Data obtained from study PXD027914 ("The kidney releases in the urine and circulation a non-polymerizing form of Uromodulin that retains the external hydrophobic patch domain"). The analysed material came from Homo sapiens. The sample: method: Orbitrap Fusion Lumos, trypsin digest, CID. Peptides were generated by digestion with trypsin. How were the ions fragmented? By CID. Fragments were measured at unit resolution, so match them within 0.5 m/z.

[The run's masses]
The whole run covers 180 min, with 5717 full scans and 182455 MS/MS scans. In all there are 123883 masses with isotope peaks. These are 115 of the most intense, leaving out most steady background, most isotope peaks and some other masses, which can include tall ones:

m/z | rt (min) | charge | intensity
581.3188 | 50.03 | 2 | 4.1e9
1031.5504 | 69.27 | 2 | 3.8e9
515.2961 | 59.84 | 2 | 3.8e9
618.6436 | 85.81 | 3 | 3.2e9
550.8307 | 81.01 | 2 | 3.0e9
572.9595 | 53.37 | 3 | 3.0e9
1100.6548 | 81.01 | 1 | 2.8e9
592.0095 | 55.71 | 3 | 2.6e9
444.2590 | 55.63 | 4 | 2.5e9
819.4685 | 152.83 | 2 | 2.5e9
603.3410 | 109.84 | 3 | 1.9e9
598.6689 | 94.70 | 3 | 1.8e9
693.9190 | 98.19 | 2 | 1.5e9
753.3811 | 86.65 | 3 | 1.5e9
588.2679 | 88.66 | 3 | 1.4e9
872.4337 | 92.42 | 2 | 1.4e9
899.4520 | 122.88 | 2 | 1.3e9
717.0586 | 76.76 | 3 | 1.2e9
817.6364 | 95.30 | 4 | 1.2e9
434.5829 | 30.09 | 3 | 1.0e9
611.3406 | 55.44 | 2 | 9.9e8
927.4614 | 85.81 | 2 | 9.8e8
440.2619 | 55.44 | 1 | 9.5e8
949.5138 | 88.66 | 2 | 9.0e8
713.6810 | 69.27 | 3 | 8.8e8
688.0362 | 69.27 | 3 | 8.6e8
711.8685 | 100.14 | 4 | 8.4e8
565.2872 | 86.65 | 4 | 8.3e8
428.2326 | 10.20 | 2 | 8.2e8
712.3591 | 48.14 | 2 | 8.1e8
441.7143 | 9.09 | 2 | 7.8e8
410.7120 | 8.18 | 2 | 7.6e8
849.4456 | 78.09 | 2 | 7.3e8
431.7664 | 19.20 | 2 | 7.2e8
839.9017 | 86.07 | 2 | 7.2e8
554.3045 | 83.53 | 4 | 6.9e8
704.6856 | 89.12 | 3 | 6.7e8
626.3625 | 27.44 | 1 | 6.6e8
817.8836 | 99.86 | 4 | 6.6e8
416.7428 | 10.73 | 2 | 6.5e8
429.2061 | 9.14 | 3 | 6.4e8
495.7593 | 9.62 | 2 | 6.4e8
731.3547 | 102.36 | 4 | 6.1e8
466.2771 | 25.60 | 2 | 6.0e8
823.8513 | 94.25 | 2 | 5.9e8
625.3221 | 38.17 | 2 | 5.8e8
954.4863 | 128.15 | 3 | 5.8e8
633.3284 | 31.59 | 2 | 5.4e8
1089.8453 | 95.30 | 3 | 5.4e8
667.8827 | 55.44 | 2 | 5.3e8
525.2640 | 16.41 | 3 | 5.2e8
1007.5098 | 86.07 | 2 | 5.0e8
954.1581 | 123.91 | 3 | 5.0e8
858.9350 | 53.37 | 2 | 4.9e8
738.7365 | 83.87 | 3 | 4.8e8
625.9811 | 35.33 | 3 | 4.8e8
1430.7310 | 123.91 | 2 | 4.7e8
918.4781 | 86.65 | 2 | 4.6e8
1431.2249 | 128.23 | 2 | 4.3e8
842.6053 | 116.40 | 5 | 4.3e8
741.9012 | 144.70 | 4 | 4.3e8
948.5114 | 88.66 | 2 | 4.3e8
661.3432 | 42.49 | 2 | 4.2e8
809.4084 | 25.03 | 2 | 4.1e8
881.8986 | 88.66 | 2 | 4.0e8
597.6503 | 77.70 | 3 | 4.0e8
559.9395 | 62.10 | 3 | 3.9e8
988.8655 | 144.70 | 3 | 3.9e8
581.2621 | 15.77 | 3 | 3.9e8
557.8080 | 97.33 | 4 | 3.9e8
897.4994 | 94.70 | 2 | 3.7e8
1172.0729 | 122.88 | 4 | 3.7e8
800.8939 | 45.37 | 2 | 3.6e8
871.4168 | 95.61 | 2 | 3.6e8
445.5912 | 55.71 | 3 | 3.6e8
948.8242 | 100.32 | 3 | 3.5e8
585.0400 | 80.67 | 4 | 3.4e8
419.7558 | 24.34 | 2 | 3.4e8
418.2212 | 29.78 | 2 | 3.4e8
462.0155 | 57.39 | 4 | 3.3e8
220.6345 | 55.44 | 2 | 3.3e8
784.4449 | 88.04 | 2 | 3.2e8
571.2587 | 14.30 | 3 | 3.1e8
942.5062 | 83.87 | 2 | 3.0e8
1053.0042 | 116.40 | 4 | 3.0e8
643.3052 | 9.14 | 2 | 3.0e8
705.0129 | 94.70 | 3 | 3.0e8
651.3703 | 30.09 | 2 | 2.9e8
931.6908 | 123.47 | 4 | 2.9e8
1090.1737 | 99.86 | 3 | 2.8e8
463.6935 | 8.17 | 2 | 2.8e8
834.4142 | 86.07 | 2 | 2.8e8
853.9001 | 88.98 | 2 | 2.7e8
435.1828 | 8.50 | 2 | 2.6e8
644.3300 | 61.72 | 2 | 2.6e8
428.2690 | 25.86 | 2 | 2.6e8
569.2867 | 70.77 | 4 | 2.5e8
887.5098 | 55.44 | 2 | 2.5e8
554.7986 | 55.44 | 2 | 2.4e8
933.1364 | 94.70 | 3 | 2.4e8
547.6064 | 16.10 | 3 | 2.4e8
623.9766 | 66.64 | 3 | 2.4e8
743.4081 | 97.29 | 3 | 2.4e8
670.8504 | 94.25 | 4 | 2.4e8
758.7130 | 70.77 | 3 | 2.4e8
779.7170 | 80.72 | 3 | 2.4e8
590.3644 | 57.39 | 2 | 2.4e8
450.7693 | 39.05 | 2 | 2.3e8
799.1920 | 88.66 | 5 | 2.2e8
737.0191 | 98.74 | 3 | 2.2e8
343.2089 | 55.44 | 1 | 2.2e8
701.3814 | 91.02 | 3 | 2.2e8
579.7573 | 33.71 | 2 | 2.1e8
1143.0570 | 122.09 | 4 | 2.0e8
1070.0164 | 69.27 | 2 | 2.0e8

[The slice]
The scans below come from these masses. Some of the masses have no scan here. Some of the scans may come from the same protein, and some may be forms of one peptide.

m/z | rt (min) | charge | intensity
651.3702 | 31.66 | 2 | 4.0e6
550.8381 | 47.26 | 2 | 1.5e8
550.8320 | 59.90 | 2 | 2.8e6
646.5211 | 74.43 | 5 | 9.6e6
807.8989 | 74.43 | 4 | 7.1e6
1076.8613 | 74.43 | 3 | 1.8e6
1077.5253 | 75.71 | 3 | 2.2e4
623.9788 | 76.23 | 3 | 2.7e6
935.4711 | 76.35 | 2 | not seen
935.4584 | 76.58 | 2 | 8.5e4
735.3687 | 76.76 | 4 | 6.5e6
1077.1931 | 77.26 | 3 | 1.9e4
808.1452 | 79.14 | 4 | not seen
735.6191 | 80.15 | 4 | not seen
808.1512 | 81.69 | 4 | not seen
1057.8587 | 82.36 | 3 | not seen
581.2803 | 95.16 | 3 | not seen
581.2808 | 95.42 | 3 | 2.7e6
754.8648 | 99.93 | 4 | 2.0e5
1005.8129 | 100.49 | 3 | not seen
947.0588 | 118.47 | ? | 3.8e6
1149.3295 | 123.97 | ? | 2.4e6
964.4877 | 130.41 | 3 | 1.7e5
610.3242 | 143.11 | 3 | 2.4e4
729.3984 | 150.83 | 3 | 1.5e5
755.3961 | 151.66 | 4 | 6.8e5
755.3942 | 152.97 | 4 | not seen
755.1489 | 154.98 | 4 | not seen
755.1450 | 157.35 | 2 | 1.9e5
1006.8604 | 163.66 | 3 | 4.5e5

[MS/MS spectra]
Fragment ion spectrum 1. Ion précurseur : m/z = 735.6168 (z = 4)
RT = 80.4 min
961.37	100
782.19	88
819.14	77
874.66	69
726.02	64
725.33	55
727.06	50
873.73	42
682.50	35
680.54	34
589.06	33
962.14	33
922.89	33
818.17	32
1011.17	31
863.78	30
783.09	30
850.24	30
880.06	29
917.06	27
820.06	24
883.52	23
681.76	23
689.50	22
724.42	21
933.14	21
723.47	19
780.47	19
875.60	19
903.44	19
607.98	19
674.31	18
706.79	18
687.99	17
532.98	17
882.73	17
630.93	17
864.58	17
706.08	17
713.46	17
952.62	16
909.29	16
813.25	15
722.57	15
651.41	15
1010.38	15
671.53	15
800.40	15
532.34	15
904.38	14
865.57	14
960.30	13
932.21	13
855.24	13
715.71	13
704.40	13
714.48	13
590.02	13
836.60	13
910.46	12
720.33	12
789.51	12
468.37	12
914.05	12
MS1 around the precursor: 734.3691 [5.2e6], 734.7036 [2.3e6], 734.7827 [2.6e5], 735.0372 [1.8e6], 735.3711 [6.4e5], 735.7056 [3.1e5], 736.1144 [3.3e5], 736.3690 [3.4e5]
Explained peaks:
y10++: 589.06
b12++: 607.98
y6: 651.41
b13++: 689.50
y13++: 782.19
b15++ or y7-H2O: 789.51
y14++: 863.78
b16++: 882.73
y15++: 914.05
y24+++ or b25+++: 922.89
What it could be:
1) SSQSLVHSDGN[+0.9840]TYLSWLQQRPGQPPR - 0.45
2) SSQ[+0.9840]SLVHSDGNTYLSWLQQRPGQPPR - 0.35
The site of the modification is ambiguous.

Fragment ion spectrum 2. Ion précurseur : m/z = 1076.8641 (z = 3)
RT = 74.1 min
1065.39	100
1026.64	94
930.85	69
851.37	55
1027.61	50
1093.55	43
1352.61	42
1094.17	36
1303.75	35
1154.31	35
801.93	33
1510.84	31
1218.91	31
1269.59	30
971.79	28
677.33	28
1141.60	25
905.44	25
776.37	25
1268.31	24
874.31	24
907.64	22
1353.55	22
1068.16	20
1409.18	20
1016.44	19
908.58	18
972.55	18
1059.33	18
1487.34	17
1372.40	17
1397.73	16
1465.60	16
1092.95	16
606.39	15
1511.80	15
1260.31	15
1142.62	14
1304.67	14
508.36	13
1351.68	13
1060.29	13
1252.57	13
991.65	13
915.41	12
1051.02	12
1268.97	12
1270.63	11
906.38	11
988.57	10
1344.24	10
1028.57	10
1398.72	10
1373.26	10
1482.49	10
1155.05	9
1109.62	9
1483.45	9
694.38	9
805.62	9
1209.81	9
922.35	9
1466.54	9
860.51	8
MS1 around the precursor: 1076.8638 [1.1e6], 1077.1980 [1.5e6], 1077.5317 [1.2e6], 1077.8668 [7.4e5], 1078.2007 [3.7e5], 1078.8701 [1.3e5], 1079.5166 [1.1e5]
Explained peaks:
y4: 508.36
b6-NH3 or y6-NH3: 677.33
y6 or b6: 694.38
b7-NH3: 776.37
y14++: 805.62
y15++: 874.31
b8-NH3: 905.44
b8-NH3 isotope: 906.38
y24+++: 915.41
b8: 922.35
y16++: 930.85
y26+++: 991.65
y9: 1026.64
y9 isotope: 1027.61
y18++: 1068.16
y10: 1141.60
y10 isotope: 1142.62
y20++: 1154.31
y21++: 1218.91
y11-NH3: 1252.57
y22++ or b22++: 1268.31
y11: 1269.59
y11 isotope: 1270.63
y23++: 1303.75
y24++: 1372.40
y12: 1397.73
y12 isotope: 1398.72
b13-NH3: 1465.60
b13-NH3 isotope: 1466.54
b13 or b26-H2O++: 1482.49
y13: 1510.84
y13 isotope: 1511.80
What it could be:
1) QQTQHAVEGDC[+57.0215]DIHVLKQDGQFSVLFTK - 0.99

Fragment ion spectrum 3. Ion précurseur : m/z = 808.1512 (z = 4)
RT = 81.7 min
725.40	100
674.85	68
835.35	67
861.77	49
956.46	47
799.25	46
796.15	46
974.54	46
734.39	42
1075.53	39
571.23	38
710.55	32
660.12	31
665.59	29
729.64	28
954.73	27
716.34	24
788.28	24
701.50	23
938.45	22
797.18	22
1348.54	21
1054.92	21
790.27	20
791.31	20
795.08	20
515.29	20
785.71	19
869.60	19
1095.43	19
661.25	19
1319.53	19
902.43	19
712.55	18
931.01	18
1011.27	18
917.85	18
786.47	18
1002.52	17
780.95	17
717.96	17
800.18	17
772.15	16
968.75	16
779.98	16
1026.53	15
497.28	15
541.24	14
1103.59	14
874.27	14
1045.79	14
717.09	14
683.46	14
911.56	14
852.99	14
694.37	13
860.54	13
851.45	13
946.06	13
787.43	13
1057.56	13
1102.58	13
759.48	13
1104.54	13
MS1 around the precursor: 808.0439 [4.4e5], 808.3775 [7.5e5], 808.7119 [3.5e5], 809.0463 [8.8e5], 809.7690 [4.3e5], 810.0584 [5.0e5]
Explained peaks:
y10++: 571.23
y6 or b6: 694.37
y15++: 874.27
y16++: 931.01
y9: 1026.53
What it could be:
1) QQTQHAVEGDC[+57.0215]DIHVLKQDGQFSVLFTK isolated at M+1 - 0.30
2) QQ[+0.9840]TQHAVEGDC[+57.0215]DIHVLKQDGQFSVLFTK - 0.05
3) QQTQ[+0.9840]HAVEGDC[+57.0215]DIHVLKQDGQFSVLFTK - 0.05
4) Q[+0.9840]QTQHAVEGDC[+57.0215]DIHVLKQDGQFSVLFTK - 0.05

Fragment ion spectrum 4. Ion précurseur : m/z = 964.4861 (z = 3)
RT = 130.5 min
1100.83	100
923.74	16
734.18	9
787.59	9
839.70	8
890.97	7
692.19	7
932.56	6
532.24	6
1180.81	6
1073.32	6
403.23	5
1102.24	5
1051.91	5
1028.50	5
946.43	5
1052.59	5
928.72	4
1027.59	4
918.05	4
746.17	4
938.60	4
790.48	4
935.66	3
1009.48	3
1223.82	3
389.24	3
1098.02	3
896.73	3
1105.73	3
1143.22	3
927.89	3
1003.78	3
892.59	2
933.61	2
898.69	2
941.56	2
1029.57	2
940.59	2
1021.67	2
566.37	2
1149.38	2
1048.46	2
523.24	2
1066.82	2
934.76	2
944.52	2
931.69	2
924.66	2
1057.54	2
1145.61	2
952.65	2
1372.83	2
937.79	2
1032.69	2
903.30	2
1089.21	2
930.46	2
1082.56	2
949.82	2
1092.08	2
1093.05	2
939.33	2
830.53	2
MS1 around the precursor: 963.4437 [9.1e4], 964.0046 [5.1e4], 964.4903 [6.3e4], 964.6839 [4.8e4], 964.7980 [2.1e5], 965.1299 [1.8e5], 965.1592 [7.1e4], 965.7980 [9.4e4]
Explained peaks: no ion series assigned
What it could be: not identified

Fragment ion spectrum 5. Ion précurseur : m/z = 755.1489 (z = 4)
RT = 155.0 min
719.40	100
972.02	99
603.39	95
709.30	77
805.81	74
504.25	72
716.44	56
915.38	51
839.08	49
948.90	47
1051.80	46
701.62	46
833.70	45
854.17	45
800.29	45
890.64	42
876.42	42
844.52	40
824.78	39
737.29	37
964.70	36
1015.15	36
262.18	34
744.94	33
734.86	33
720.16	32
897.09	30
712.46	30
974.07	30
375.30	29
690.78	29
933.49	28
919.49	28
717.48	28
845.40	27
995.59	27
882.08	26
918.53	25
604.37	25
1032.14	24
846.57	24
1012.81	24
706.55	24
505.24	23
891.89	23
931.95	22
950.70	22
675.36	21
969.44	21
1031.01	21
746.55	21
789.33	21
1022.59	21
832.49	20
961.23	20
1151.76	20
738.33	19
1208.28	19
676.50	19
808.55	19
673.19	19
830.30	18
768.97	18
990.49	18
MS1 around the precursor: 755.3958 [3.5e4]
Explained peaks:
y2: 262.18
y3: 375.30
y4: 504.25
y4 isotope: 505.24
y5: 603.39
y5 isotope: 604.37
y6: 716.44
y6 isotope: 717.48
y15++: 833.70
y7: 844.52
y7 isotope: 845.40
y16-H2O++: 882.08
b18-H2O++: 897.09
b9: 918.53
y17++: 964.70
y18++: 1015.15
b20++: 1031.01
b22++: 1151.76
b23++: 1208.28
What it could be:
1) VVHAVEVALATFNAESN[+0.9840]GSYLQLVEISR - 0.55
2) VVHAVEVALATFN[+0.9840]AESNGSYLQLVEISR - 0.20
3) VVHAVEVALATFNAESNGSYLQLVEISR isolated at M+1 - 0.15

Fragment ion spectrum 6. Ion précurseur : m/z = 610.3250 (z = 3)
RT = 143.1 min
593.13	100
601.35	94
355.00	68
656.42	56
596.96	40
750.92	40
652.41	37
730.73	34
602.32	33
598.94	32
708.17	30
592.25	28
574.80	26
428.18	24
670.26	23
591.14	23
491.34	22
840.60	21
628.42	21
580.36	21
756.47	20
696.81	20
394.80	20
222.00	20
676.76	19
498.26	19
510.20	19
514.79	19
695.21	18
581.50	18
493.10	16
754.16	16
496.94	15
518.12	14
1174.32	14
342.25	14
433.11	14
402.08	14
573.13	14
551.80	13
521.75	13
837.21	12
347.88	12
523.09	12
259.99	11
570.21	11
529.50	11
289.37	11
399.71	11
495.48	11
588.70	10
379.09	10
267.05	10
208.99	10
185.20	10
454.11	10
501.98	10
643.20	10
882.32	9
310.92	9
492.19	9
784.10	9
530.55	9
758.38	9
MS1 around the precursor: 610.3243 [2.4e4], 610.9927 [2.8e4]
Explained peaks: no ion series assigned
What it could be: no reliable match

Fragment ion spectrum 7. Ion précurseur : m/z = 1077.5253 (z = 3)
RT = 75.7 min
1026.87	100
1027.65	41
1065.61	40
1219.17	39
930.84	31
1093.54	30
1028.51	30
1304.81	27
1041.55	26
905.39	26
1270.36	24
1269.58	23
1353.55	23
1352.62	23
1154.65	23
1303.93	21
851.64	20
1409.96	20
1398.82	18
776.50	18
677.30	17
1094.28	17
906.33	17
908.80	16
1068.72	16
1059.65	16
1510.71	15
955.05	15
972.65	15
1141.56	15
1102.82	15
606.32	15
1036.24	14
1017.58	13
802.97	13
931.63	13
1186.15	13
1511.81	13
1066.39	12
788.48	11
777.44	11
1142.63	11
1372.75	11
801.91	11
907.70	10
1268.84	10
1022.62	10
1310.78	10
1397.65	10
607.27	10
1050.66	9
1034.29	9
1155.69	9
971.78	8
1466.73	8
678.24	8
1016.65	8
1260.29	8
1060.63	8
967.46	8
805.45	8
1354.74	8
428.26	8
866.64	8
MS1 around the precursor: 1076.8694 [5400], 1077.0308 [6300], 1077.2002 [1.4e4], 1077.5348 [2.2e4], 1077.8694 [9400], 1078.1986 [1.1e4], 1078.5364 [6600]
Explained peaks:
b5-H2O: 606.32
b7-H2O: 776.50
b14-H2O++: 801.91
b15-H2O++: 851.64
b8-H2O: 905.39
b8-H2O isotope: 906.33
y16++: 930.84
b18-H2O++: 1036.24
y18++: 1068.72
b19-H2O++: 1093.54
b19++: 1102.82
y20++: 1154.65
y21++: 1219.17
y22++: 1268.84
b12-H2O: 1352.62
y24++: 1372.75
y12: 1398.82
b25-H2O++: 1409.96
b13-NH3: 1466.73
What it could be:
1) QQTQ[+0.9840]HAVEGDC[+57.0215]DIHVLKQDGQ[+0.9840]FSVLFTK - 0.20
2) QQ[+0.9840]TQHAVEGDC[+57.0215]DIHVLKQDGQ[+0.9840]FSVLFTK - 0.20
3) QQTQ[+0.9840]HAVEGDC[+57.0215]DIHVLKQ[+0.9840]DGQFSVLFTK - 0.20
4) QQ[+0.9840]TQHAVEGDC[+57.0215]DIHVLKQ[+0.9840]DGQFSVLFTK - 0.15
The site of the modification is ambiguous.

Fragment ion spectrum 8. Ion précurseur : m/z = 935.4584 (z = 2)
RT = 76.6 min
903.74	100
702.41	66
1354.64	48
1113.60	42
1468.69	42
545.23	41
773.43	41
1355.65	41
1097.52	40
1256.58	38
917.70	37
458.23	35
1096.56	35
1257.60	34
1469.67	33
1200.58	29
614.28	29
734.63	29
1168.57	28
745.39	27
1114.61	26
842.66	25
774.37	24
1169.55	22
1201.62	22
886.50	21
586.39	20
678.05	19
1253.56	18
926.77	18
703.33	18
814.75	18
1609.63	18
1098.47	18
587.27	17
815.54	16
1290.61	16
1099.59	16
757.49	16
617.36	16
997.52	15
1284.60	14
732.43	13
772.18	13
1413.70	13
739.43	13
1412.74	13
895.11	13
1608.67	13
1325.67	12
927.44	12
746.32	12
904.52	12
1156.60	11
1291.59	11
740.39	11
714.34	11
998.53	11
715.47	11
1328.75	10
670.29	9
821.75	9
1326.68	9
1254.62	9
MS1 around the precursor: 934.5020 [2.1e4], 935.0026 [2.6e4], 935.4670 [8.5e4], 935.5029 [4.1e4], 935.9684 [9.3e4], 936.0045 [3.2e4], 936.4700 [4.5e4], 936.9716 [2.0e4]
Explained peaks:
b5: 614.28
y6: 702.41
y6 isotope: 703.33
y7: 773.43
y8: 886.50
y10: 1096.56
b9: 1097.52
b9 isotope: 1098.47
b10: 1168.57
b10 isotope: 1169.55
y11: 1256.58
y11 isotope: 1257.60
y12-NH3: 1354.64
y12-NH3 isotope: 1355.65
y13: 1468.69
y13 isotope: 1469.67
b14: 1608.67
What it could be:
1) KLC[+57.0215]PDC[+57.0215]PLLAPLN[+0.9840]DSR - 0.85

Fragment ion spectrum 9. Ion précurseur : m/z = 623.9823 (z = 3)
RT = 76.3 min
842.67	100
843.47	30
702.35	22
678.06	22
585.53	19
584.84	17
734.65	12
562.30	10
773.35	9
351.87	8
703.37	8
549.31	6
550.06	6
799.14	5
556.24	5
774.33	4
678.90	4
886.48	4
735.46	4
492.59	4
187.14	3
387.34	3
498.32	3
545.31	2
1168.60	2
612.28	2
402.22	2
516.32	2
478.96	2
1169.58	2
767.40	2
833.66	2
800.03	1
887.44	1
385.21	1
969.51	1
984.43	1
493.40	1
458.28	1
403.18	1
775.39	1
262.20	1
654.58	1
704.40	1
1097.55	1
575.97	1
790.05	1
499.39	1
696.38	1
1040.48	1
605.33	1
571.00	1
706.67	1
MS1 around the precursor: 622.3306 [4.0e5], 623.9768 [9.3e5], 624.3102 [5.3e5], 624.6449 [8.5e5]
Same neutral mass as scan 8, at another charge and at about the same time. The peaks in common include that scan's b9, b10, y6, y7 and y8.
Explained peaks:
y6++: 351.87
y7++: 387.34
b3: 402.22
b10++: 584.84
y12-NH3++: 678.06
y6: 702.35
y6 isotope: 703.37
y13++: 734.65
y7: 773.35
y8: 886.48
y8 isotope: 887.44
b8: 984.43
b9: 1097.55
b10: 1168.60
b10 isotope: 1169.58
What it could be:
1) KLC[+57.0215]PDC[+57.0215]PLLAPLN[+0.9840]DSR - 0.95

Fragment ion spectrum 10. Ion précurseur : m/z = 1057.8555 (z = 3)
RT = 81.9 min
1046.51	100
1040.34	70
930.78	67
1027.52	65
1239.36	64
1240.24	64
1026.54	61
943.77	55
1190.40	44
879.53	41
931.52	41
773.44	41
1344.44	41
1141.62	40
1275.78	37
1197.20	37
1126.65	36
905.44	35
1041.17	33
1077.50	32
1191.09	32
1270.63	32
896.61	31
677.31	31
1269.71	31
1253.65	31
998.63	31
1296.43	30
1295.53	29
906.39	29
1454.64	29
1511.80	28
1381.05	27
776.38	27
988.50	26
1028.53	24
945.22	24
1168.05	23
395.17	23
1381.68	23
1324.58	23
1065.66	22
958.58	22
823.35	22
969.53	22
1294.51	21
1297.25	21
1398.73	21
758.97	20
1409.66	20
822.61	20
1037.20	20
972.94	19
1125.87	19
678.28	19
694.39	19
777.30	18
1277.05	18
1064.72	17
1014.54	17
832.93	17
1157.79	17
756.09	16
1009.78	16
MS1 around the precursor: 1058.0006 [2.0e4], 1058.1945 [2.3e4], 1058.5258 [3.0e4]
Compared with scan 2, this peptide measures about 57.03 Da lighter. The peaks in common include that scan's y9, y10, y11 and y16++. Shifted by that mass, divided by the ion's charge: scan 2's y20++ to 1125.87, y21++ to 1190.40.
Explained peaks:
y3: 395.17
y6 or b6: 694.39
y13++: 756.09
b7-NH3: 776.38
b15-H2O++: 822.61
y16++: 930.78
y8: 969.53
y17++: 988.50
y9: 1026.54
b19-H2O++: 1064.72
y20++: 1125.87
y10: 1141.62
y21++: 1190.40
b22++ or y22++: 1239.36
y11: 1269.71
b12-H2O: 1294.51
b12-NH3: 1295.53
b12-NH3 isotope: 1296.43
y25-H2O++: 1398.73
What it could be:
1) QQTQHAVEGDCDIHVLKQDGQFSVLFTK - 0.90

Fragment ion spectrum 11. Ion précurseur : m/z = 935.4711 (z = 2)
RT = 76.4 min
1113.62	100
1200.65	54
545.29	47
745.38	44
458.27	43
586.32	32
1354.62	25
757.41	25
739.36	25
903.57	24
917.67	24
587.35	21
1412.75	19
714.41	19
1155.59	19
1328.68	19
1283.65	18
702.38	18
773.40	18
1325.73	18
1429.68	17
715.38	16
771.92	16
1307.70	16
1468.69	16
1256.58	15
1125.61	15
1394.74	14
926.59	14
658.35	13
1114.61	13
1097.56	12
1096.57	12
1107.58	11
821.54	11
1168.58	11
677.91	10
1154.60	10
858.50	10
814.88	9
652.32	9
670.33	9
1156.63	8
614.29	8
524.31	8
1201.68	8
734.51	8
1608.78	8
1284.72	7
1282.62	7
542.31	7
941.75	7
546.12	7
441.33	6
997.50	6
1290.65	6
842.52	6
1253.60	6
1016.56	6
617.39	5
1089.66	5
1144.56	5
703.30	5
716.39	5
Same neutral mass as scan 9, at another charge and at about the same time. Shared peaks include scan 9's b9, b10, y6 and y7.
Explained peaks:
a5: 586.32
b5: 614.29
y6: 702.38
y6 isotope: 703.30
b6-NH3: 757.41
y7: 773.40
y14++: 814.88
p-H2O++: 926.59
y10: 1096.57
b9: 1097.56
b10: 1168.58
y11: 1256.58
y12-NH3: 1354.62
y13: 1468.69
b14: 1608.78
What it could be:
1) KLC[+57.0215]PDC[+57.0215]PLLAPLN[+0.9840]DSR - 0.60

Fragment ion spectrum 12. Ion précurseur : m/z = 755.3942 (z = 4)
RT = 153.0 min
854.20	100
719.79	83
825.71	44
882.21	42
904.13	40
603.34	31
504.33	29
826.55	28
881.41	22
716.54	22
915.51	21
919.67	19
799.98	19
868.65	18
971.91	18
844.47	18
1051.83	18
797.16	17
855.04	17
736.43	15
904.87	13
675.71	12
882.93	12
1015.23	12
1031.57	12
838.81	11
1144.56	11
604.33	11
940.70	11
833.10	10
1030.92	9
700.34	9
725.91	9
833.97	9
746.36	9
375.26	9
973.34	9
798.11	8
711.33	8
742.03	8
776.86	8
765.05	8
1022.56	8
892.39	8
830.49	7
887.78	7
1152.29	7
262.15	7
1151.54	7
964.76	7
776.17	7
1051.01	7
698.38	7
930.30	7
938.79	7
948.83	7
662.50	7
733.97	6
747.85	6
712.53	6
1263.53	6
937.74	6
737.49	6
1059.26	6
Explained peaks:
y2: 262.15
y3: 375.26
y4: 504.33
y5: 603.34
y5 isotope: 604.33
y6-H2O: 698.38
y6: 716.54
y13++: 733.97
b15++: 776.86
y7: 844.47
b20-H2O++: 1022.56
b20++: 1031.57
y19++: 1051.01
b22++: 1152.29
What it could be:
1) VVHAVEVALATFN[+0.9840]AESN[+0.9840]GSYLQLVEISR - 0.55
2) VVHAVEVALATFNAESN[+0.9840]GSYLQLVEISR isolated at M+1 - 0.10
3) VVHAVEVALATFN[+0.9840]AESNGSYLQLVEISR isolated at M+1 - 0.05
Deamidation and a 13C precursor both add about 1 Da.

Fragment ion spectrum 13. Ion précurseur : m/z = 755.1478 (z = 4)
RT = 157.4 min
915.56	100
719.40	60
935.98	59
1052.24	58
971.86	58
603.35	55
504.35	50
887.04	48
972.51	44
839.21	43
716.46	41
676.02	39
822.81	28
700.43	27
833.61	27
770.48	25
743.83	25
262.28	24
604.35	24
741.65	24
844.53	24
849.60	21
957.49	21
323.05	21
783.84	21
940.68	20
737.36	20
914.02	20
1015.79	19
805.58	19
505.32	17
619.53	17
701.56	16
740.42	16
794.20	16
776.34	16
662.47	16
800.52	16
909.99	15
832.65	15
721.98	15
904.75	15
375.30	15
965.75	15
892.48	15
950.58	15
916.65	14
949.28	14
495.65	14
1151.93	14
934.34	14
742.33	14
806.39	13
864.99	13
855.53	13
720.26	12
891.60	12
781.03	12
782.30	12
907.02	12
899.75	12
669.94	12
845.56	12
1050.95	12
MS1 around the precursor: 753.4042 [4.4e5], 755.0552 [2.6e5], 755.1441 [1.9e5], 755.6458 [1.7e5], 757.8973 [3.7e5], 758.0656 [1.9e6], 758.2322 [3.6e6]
Explained peaks:
y2: 262.28
y3: 375.30
y4: 504.35
y4 isotope: 505.32
y5: 603.35
y5 isotope: 604.35
b12++: 619.53
y6: 716.46
b15++: 776.34
b8: 805.58
y7: 844.53
y7 isotope: 845.56
y8: 957.49
b22++: 1151.93
What it could be:
1) VVHAVEVALATFNAESN[+0.9840]GSYLQLVEISR - 0.85
2) VVHAVEVALATFNAESNGSYLQLVEISR isolated at M+1 - 0.10

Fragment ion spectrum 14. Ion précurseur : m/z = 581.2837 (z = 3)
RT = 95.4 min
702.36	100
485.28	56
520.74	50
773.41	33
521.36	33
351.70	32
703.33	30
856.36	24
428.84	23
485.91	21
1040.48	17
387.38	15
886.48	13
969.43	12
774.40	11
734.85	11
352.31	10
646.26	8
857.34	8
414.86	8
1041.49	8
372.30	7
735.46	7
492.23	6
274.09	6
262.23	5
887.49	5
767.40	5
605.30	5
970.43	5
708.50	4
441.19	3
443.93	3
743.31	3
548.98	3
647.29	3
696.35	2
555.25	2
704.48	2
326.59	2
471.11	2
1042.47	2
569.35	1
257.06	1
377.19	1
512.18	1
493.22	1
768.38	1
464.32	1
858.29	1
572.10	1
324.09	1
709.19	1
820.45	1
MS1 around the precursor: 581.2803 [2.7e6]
Relative to scan 8, this peptide measures about 128.07 Da lighter. The peaks in common include that scan's y6, y7 and y8. Moved by the same mass: that scan's b9 to 969.43 (b8 here), b10 to 1040.48 (b9 here).
Explained peaks:
y2: 262.23
b2: 274.09
y6++: 351.70
y3: 377.19
y7++: 387.38
b7++: 428.84
y8++: 443.93
b8++: 485.28
y4: 492.23
y4 isotope: 493.22
b9++: 520.74
y10++: 548.98
y5: 605.30
b5: 646.26
b5 isotope: 647.29
y6: 702.36
y6 isotope: 703.33
y13++: 734.85
b6: 743.31
y7: 773.41
y7 isotope: 774.40
b7: 856.36
b7 isotope: 857.34
y8: 886.48
y8 isotope: 887.49
b8: 969.43
b8 isotope: 970.43
b9: 1040.48
b9 isotope: 1041.49
What it could be:
1) LC[+57.0215]PDC[+57.0215]PLLAPLN[+0.9840]DSR - 0.98

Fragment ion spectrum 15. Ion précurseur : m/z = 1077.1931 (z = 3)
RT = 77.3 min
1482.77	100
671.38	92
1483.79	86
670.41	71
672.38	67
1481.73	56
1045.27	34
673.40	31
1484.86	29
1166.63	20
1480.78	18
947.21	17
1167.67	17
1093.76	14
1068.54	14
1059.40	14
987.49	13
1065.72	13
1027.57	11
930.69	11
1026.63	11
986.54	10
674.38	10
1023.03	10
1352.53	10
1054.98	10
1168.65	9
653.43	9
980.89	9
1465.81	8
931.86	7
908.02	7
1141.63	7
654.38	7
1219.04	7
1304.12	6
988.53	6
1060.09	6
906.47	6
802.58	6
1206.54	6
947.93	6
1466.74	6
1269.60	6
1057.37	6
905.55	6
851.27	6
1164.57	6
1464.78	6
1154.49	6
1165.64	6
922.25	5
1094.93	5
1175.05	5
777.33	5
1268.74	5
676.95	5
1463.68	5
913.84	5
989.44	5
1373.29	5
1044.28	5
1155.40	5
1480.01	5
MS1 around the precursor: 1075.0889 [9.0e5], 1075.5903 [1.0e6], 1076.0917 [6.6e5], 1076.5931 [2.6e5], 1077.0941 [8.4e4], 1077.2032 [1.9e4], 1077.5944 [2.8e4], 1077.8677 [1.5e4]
Explained peaks:
b17++: 980.89
y9: 1026.63
b18++: 1045.27
y18++: 1068.54
b19-H2O++: 1093.76
y10: 1141.63
y20++: 1154.49
y21++: 1219.04
y23++: 1304.12
b12-NH3 or b24-H2O++: 1352.53
b13: 1482.77
b13 isotope: 1483.79
What it could be:
1) QQTQHAVEGDC[+57.0215]DIHVLKQ[+0.9840]DGQFSVLFTK - 0.40
2) QQTQHAVEGDC[+57.0215]DIHVLKQDGQ[+0.9840]FSVLFTK - 0.05
The site of the modification is ambiguous.

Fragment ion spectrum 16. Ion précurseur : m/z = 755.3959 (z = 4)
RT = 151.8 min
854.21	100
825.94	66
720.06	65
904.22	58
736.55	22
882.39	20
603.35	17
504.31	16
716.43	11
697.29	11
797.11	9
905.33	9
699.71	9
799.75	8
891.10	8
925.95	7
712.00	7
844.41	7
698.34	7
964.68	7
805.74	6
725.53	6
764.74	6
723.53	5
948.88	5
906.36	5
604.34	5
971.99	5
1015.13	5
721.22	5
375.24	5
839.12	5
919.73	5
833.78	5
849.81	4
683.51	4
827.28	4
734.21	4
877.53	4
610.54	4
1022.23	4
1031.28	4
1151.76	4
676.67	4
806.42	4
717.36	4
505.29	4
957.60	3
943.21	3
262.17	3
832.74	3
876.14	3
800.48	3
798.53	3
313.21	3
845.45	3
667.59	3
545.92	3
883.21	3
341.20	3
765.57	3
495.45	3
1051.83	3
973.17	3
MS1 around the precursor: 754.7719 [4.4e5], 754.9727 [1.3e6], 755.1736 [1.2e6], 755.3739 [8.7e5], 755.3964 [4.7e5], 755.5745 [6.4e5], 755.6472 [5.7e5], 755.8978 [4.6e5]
Explained peaks:
y2: 262.17
y3: 375.24
y4: 504.31
y4 isotope: 505.29
y5: 603.35
b14++: 712.00
y6: 716.43
y6 isotope: 717.36
y14++: 798.53
y7: 844.41
y7 isotope: 845.45
b17++: 877.53
y16-NH3++ or y16-H2O++: 882.39
y16++: 891.10
y8: 957.60
y17++: 964.68
y18++: 1015.13
b22++: 1151.76
What it could be:
1) VVHAVEVALATFNAESN[+0.9840]GSYLQLVEISR isolated at M+1 - 0.85

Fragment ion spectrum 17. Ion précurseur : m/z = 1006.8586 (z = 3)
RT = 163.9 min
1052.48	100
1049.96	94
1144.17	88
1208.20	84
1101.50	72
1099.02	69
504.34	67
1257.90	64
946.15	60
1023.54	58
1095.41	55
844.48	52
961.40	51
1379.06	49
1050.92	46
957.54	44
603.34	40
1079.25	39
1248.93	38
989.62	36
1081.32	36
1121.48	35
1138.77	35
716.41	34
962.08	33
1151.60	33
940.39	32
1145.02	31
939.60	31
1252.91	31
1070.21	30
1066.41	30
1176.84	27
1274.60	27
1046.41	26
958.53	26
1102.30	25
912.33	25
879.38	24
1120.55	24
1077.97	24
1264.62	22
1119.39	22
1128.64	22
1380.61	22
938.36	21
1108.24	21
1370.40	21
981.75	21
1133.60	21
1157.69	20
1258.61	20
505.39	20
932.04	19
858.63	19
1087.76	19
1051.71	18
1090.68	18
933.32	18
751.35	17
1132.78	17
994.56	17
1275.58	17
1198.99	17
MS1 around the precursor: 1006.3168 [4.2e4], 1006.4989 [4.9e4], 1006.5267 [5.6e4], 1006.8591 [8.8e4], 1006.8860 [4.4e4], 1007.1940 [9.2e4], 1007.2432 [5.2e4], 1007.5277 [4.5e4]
Explained peaks:
y4: 504.34
y4 isotope: 505.39
y5: 603.34
y6: 716.41
y7: 844.48
y8: 957.54
y8 isotope: 958.53
b10: 989.62
b21++: 1087.76
b11: 1090.68
y9: 1120.55
y21-H2O++: 1133.60
b22++: 1151.60
b23++: 1208.20
b24++: 1257.90
y11: 1264.62
b26++: 1379.06
What it could be:
1) VVHAVEVALATFN[+0.9840]AESNGSYLQLVEISR isolated at M+1 - 0.80
2) VVHAVEVALATFN[+0.9840]AESN[+0.9840]GSYLQLVEISR - 0.10

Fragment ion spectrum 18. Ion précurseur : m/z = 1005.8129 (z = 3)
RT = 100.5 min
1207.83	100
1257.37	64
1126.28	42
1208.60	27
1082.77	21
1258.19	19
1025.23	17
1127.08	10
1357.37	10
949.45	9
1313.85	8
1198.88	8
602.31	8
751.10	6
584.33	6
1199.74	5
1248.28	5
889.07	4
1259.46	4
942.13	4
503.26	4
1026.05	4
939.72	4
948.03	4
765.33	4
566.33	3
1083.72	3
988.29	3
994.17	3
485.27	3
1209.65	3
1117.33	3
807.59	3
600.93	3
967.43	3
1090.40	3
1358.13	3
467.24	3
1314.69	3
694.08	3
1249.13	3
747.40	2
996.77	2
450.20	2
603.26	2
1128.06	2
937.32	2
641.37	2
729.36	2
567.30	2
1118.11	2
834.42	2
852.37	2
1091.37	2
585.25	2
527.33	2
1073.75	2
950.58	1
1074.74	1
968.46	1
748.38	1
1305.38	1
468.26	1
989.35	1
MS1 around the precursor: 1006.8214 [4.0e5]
Explained peaks:
b5-H2O: 485.27
b5: 503.26
b6-H2O: 584.33
b6-H2O isotope: 585.25
y10++: 600.93
b6: 602.31
b6 isotope: 603.26
y6: 641.37
b7-H2O: 747.40
b7-H2O isotope: 748.38
b7: 765.33
y13++: 807.59
y14++: 889.07
y15++: 939.72
b9-H2O: 949.45
b9-H2O isotope: 950.58
b9: 967.43
b9 isotope: 968.46
y16++: 996.77
y17++: 1025.23
y18++: 1082.77
y19++: 1126.28
y20++: 1207.83
y21++: 1257.37
y22++: 1313.85
y23++: 1357.37
What it could be:
1) SSQSLVYSDGNTYLNWFQQRPGQSPR - 0.99

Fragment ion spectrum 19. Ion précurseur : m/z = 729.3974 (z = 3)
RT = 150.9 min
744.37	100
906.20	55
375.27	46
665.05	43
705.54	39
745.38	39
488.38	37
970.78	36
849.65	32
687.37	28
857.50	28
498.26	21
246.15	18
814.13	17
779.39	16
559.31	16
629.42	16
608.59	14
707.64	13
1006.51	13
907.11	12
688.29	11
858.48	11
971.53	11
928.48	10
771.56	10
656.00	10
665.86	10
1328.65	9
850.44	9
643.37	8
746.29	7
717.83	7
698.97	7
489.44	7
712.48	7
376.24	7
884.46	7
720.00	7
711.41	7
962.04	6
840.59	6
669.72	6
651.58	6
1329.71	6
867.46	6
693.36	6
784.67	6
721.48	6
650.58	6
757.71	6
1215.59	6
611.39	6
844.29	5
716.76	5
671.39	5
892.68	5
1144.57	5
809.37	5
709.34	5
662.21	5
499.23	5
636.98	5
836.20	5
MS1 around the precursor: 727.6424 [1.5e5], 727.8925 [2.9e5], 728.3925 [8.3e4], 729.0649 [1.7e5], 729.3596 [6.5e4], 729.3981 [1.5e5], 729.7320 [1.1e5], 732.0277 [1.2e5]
Explained peaks:
b6-H2O: 611.39
b6: 629.42
b13-H2O++: 656.00
b13++: 665.05
b7: 744.37
b7 isotope: 745.38
y7: 771.56
y15++: 779.39
b17-H2O++: 849.65
b8: 857.50
b13: 1328.65
What it could be:
1) LQ[+0.9840]TLATN[+0.9840]LLASEASDKGNLPK - 0.30
2) LQTLATN[+0.9840]LLASEASDKGNLPK isolated at M+1 - 0.20
Deamidation and a 13C precursor both add about 1 Da.

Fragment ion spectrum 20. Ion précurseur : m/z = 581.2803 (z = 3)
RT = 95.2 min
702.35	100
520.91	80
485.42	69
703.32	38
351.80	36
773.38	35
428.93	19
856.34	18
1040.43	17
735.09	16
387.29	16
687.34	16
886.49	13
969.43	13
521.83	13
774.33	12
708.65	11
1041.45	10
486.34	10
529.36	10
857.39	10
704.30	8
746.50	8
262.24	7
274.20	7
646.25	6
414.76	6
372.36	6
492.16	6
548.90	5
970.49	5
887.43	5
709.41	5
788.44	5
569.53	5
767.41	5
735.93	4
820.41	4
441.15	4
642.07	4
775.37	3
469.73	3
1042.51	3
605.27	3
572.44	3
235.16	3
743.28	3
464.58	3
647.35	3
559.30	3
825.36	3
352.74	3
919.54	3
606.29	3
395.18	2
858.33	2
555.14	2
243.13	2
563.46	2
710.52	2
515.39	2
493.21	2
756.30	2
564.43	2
The same precursor as scan 14 and at about the same time. Shared peaks include that scan's y5, y6, y6++, y7, y7++, y8, y10++ and y13++.
Explained peaks:
y2: 262.24
b2: 274.20
y6++: 351.80
y7++: 387.29
b7++: 428.93
b8++: 485.42
y4: 492.16
y4 isotope: 493.21
b9++: 520.91
y10++: 548.90
y5: 605.27
b5: 646.25
b5 isotope: 647.35
y6: 702.35
y6 isotope: 703.32
y13++: 735.09
b6: 743.28
y7: 773.38
y7 isotope: 774.33
b7: 856.34
b7 isotope: 857.39
y8: 886.49
y8 isotope: 887.43
b8: 969.43
b8 isotope: 970.49
b9: 1040.43
b9 isotope: 1041.45
What it could be:
1) LC[+57.0215]PDC[+57.0215]PLLAPLN[+0.9840]DSR - 0.98

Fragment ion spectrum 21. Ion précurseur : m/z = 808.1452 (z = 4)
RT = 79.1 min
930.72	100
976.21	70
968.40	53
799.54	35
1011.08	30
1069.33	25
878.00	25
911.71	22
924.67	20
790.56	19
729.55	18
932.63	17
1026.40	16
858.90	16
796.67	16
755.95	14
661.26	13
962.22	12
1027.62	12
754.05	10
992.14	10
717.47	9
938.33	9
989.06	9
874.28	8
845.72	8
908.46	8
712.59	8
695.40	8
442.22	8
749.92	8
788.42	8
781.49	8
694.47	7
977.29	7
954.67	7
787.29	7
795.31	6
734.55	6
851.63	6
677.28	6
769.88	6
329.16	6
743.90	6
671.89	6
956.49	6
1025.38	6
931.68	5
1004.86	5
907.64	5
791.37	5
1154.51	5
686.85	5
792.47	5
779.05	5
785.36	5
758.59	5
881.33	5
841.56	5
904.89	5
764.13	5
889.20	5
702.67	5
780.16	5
Explained peaks:
y6: 694.47
b6: 695.40
y18+++: 712.59
y13++: 755.95
y14-H2O++: 796.67
y7: 841.56
y15++: 874.28
y16++: 930.72
y9: 1026.40
What it could be:
1) Q[+0.9840]QTQHAVEGDC[+57.0215]DIHVLKQDGQFSVLFTK - 0.20
2) QQ[+0.9840]TQHAVEGDC[+57.0215]DIHVLKQDGQFSVLFTK - 0.15
3) QQTQ[+0.9840]HAVEGDC[+57.0215]DIHVLKQDGQFSVLFTK - 0.15
4) QQTQHAVEGDC[+57.0215]DIHVLKQDGQFSVLFTK isolated at M+1 - 0.05

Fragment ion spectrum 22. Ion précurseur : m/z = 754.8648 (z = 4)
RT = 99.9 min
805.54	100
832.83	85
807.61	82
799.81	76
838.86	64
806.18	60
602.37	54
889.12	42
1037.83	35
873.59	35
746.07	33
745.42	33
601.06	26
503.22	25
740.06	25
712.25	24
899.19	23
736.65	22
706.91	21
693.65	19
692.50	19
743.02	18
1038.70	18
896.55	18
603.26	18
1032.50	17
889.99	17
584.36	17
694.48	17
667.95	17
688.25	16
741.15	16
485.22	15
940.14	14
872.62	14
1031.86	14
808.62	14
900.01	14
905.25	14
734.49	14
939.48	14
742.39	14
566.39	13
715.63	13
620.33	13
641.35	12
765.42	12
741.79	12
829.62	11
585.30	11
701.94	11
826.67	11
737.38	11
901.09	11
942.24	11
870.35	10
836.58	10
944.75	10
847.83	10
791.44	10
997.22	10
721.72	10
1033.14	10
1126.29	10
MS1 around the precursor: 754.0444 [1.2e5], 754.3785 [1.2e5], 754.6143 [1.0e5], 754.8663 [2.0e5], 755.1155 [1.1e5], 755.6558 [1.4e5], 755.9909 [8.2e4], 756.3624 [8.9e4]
Explained peaks:
b5-H2O: 485.22
b5: 503.22
b6: 602.37
b6 isotope: 603.26
y6: 641.35
b13++: 701.94
b7: 765.42
y20+++: 805.54
y13++: 807.61
y14++: 889.12
y15++ or a9: 939.48
y19++: 1126.29
What it could be:
1) SSQSLVYSDGNTYLNWFQQRPGQSPR isolated at M+1 - 0.70
2) SSQSLVYSDGNTYLN[+0.9840]WFQQRPGQSPR - 0.05
Deamidation and a 13C precursor both add about 1 Da.

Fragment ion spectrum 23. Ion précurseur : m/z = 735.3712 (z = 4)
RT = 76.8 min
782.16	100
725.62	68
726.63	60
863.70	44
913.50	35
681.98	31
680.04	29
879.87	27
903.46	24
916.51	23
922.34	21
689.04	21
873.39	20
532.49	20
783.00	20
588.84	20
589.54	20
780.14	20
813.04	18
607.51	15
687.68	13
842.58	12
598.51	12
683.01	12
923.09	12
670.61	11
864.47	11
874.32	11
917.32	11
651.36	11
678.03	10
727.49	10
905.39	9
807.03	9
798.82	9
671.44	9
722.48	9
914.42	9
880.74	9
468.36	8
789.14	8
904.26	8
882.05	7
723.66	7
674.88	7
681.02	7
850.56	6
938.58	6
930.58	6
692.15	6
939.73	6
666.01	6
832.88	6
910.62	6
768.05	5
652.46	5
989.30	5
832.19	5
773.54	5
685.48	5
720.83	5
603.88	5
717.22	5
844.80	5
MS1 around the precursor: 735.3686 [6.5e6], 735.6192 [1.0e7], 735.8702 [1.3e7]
Explained peaks:
y9++: 532.49
b12++: 607.51
y6: 651.36
y6 isotope: 652.46
y11++: 681.98
b13++: 689.04
y12++: 725.62
y13++: 782.16
b15++: 789.14
y14++: 863.70
b16++: 882.05
y24+++ or b25+++: 922.34
b17++: 938.58
What it could be:
1) SSQSLVHSDGNTYLSWLQQRPGQPPR - 0.99

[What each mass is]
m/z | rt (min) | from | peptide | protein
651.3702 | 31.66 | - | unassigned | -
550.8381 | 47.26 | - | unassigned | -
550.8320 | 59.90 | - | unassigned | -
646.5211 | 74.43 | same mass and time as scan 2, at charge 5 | QQTQHAVEGDC[+57.0215]DIHVLKQDGQFSVLFTK | AHSG of Bos taurus, a contaminant
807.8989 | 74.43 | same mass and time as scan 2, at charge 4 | QQTQHAVEGDC[+57.0215]DIHVLKQDGQFSVLFTK | AHSG of Bos taurus, a contaminant
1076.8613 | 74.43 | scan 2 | QQTQHAVEGDC[+57.0215]DIHVLKQDGQFSVLFTK | AHSG of Bos taurus, a contaminant
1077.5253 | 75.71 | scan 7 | QQTQ[+0.9840]HAVEGDC[+57.0215]DIHVLKQDGQ[+0.9840]FSVLFTK (only a guess) | AHSG of Bos taurus, a contaminant, if the peptide is right
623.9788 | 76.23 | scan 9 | KLC[+57.0215]PDC[+57.0215]PLLAPLN[+0.9840]DSR | AHSG of Bos taurus, a contaminant
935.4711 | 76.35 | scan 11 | KLC[+57.0215]PDC[+57.0215]PLLAPLN[+0.9840]DSR (uncertain) | AHSG of Bos taurus, a contaminant, if the peptide is right
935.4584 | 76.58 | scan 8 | KLC[+57.0215]PDC[+57.0215]PLLAPLN[+0.9840]DSR | AHSG of Bos taurus, a contaminant
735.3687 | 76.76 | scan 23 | SSQSLVHSDGNTYLSWLQQRPGQPPR | IGKV2-24 (or a close relative)
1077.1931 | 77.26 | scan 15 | QQTQHAVEGDC[+57.0215]DIHVLKQ[+0.9840]DGQFSVLFTK (only a guess) | AHSG of Bos taurus, a contaminant, if the peptide is right
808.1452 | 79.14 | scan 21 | Q[+0.9840]QTQHAVEGDC[+57.0215]DIHVLKQDGQFSVLFTK (only a guess) | AHSG of Bos taurus, a contaminant, if the peptide is right
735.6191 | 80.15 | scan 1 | SSQSLVHSDGN[+0.9840]TYLSWLQQRPGQPPR (only a guess) | IGKV2-24 (or a close relative), if the peptide is right
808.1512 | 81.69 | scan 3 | QQTQHAVEGDC[+57.0215]DIHVLKQDGQFSVLFTK isolated at M+1 (only a guess) | AHSG of Bos taurus, a contaminant, if the peptide is right
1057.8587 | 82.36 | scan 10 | QQTQHAVEGDCDIHVLKQDGQFSVLFTK | AHSG of Bos taurus, a contaminant
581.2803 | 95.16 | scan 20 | LC[+57.0215]PDC[+57.0215]PLLAPLN[+0.9840]DSR | AHSG of Bos taurus, a contaminant
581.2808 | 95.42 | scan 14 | LC[+57.0215]PDC[+57.0215]PLLAPLN[+0.9840]DSR | AHSG of Bos taurus, a contaminant
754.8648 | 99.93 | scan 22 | SSQSLVYSDGNTYLNWFQQRPGQSPR isolated at M+1 (uncertain) | IGKV2-30 (or a close relative), if the peptide is right
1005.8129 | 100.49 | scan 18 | SSQSLVYSDGNTYLNWFQQRPGQSPR | IGKV2-30 (or a close relative)
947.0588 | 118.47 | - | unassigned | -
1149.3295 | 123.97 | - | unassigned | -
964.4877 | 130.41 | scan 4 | unassigned | -
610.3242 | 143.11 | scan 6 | unassigned | -
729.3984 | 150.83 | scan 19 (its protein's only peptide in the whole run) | LQ[+0.9840]TLATN[+0.9840]LLASEASDKGNLPK (only a guess) | WDR7, if the peptide is right (rests on one peptide)
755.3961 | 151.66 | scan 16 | VVHAVEVALATFNAESN[+0.9840]GSYLQLVEISR isolated at M+1 | AHSG of Bos taurus, a contaminant
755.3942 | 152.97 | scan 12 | VVHAVEVALATFN[+0.9840]AESN[+0.9840]GSYLQLVEISR (uncertain) | AHSG of Bos taurus, a contaminant, if the peptide is right
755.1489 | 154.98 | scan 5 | VVHAVEVALATFNAESN[+0.9840]GSYLQLVEISR (modification uncertain) | AHSG of Bos taurus, a contaminant
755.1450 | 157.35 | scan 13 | VVHAVEVALATFNAESN[+0.9840]GSYLQLVEISR (modification uncertain) | AHSG of Bos taurus, a contaminant
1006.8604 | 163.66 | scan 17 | VVHAVEVALATFN[+0.9840]AESNGSYLQLVEISR isolated at M+1 (modification uncertain) | AHSG of Bos taurus, a contaminant

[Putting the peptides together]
- Scans 2, 5, 8, 9, 10, 13, 14, 16, 17 and 20: 4 peptides of Alpha-2-HS-glycoprotein (AHSG, P12763, Bos taurus), a common contaminant. These scans cover residues 104-131 and 144-187 of its 359 residues. Scans 3, 7, 11, 12, 15 and 21 may belong here too.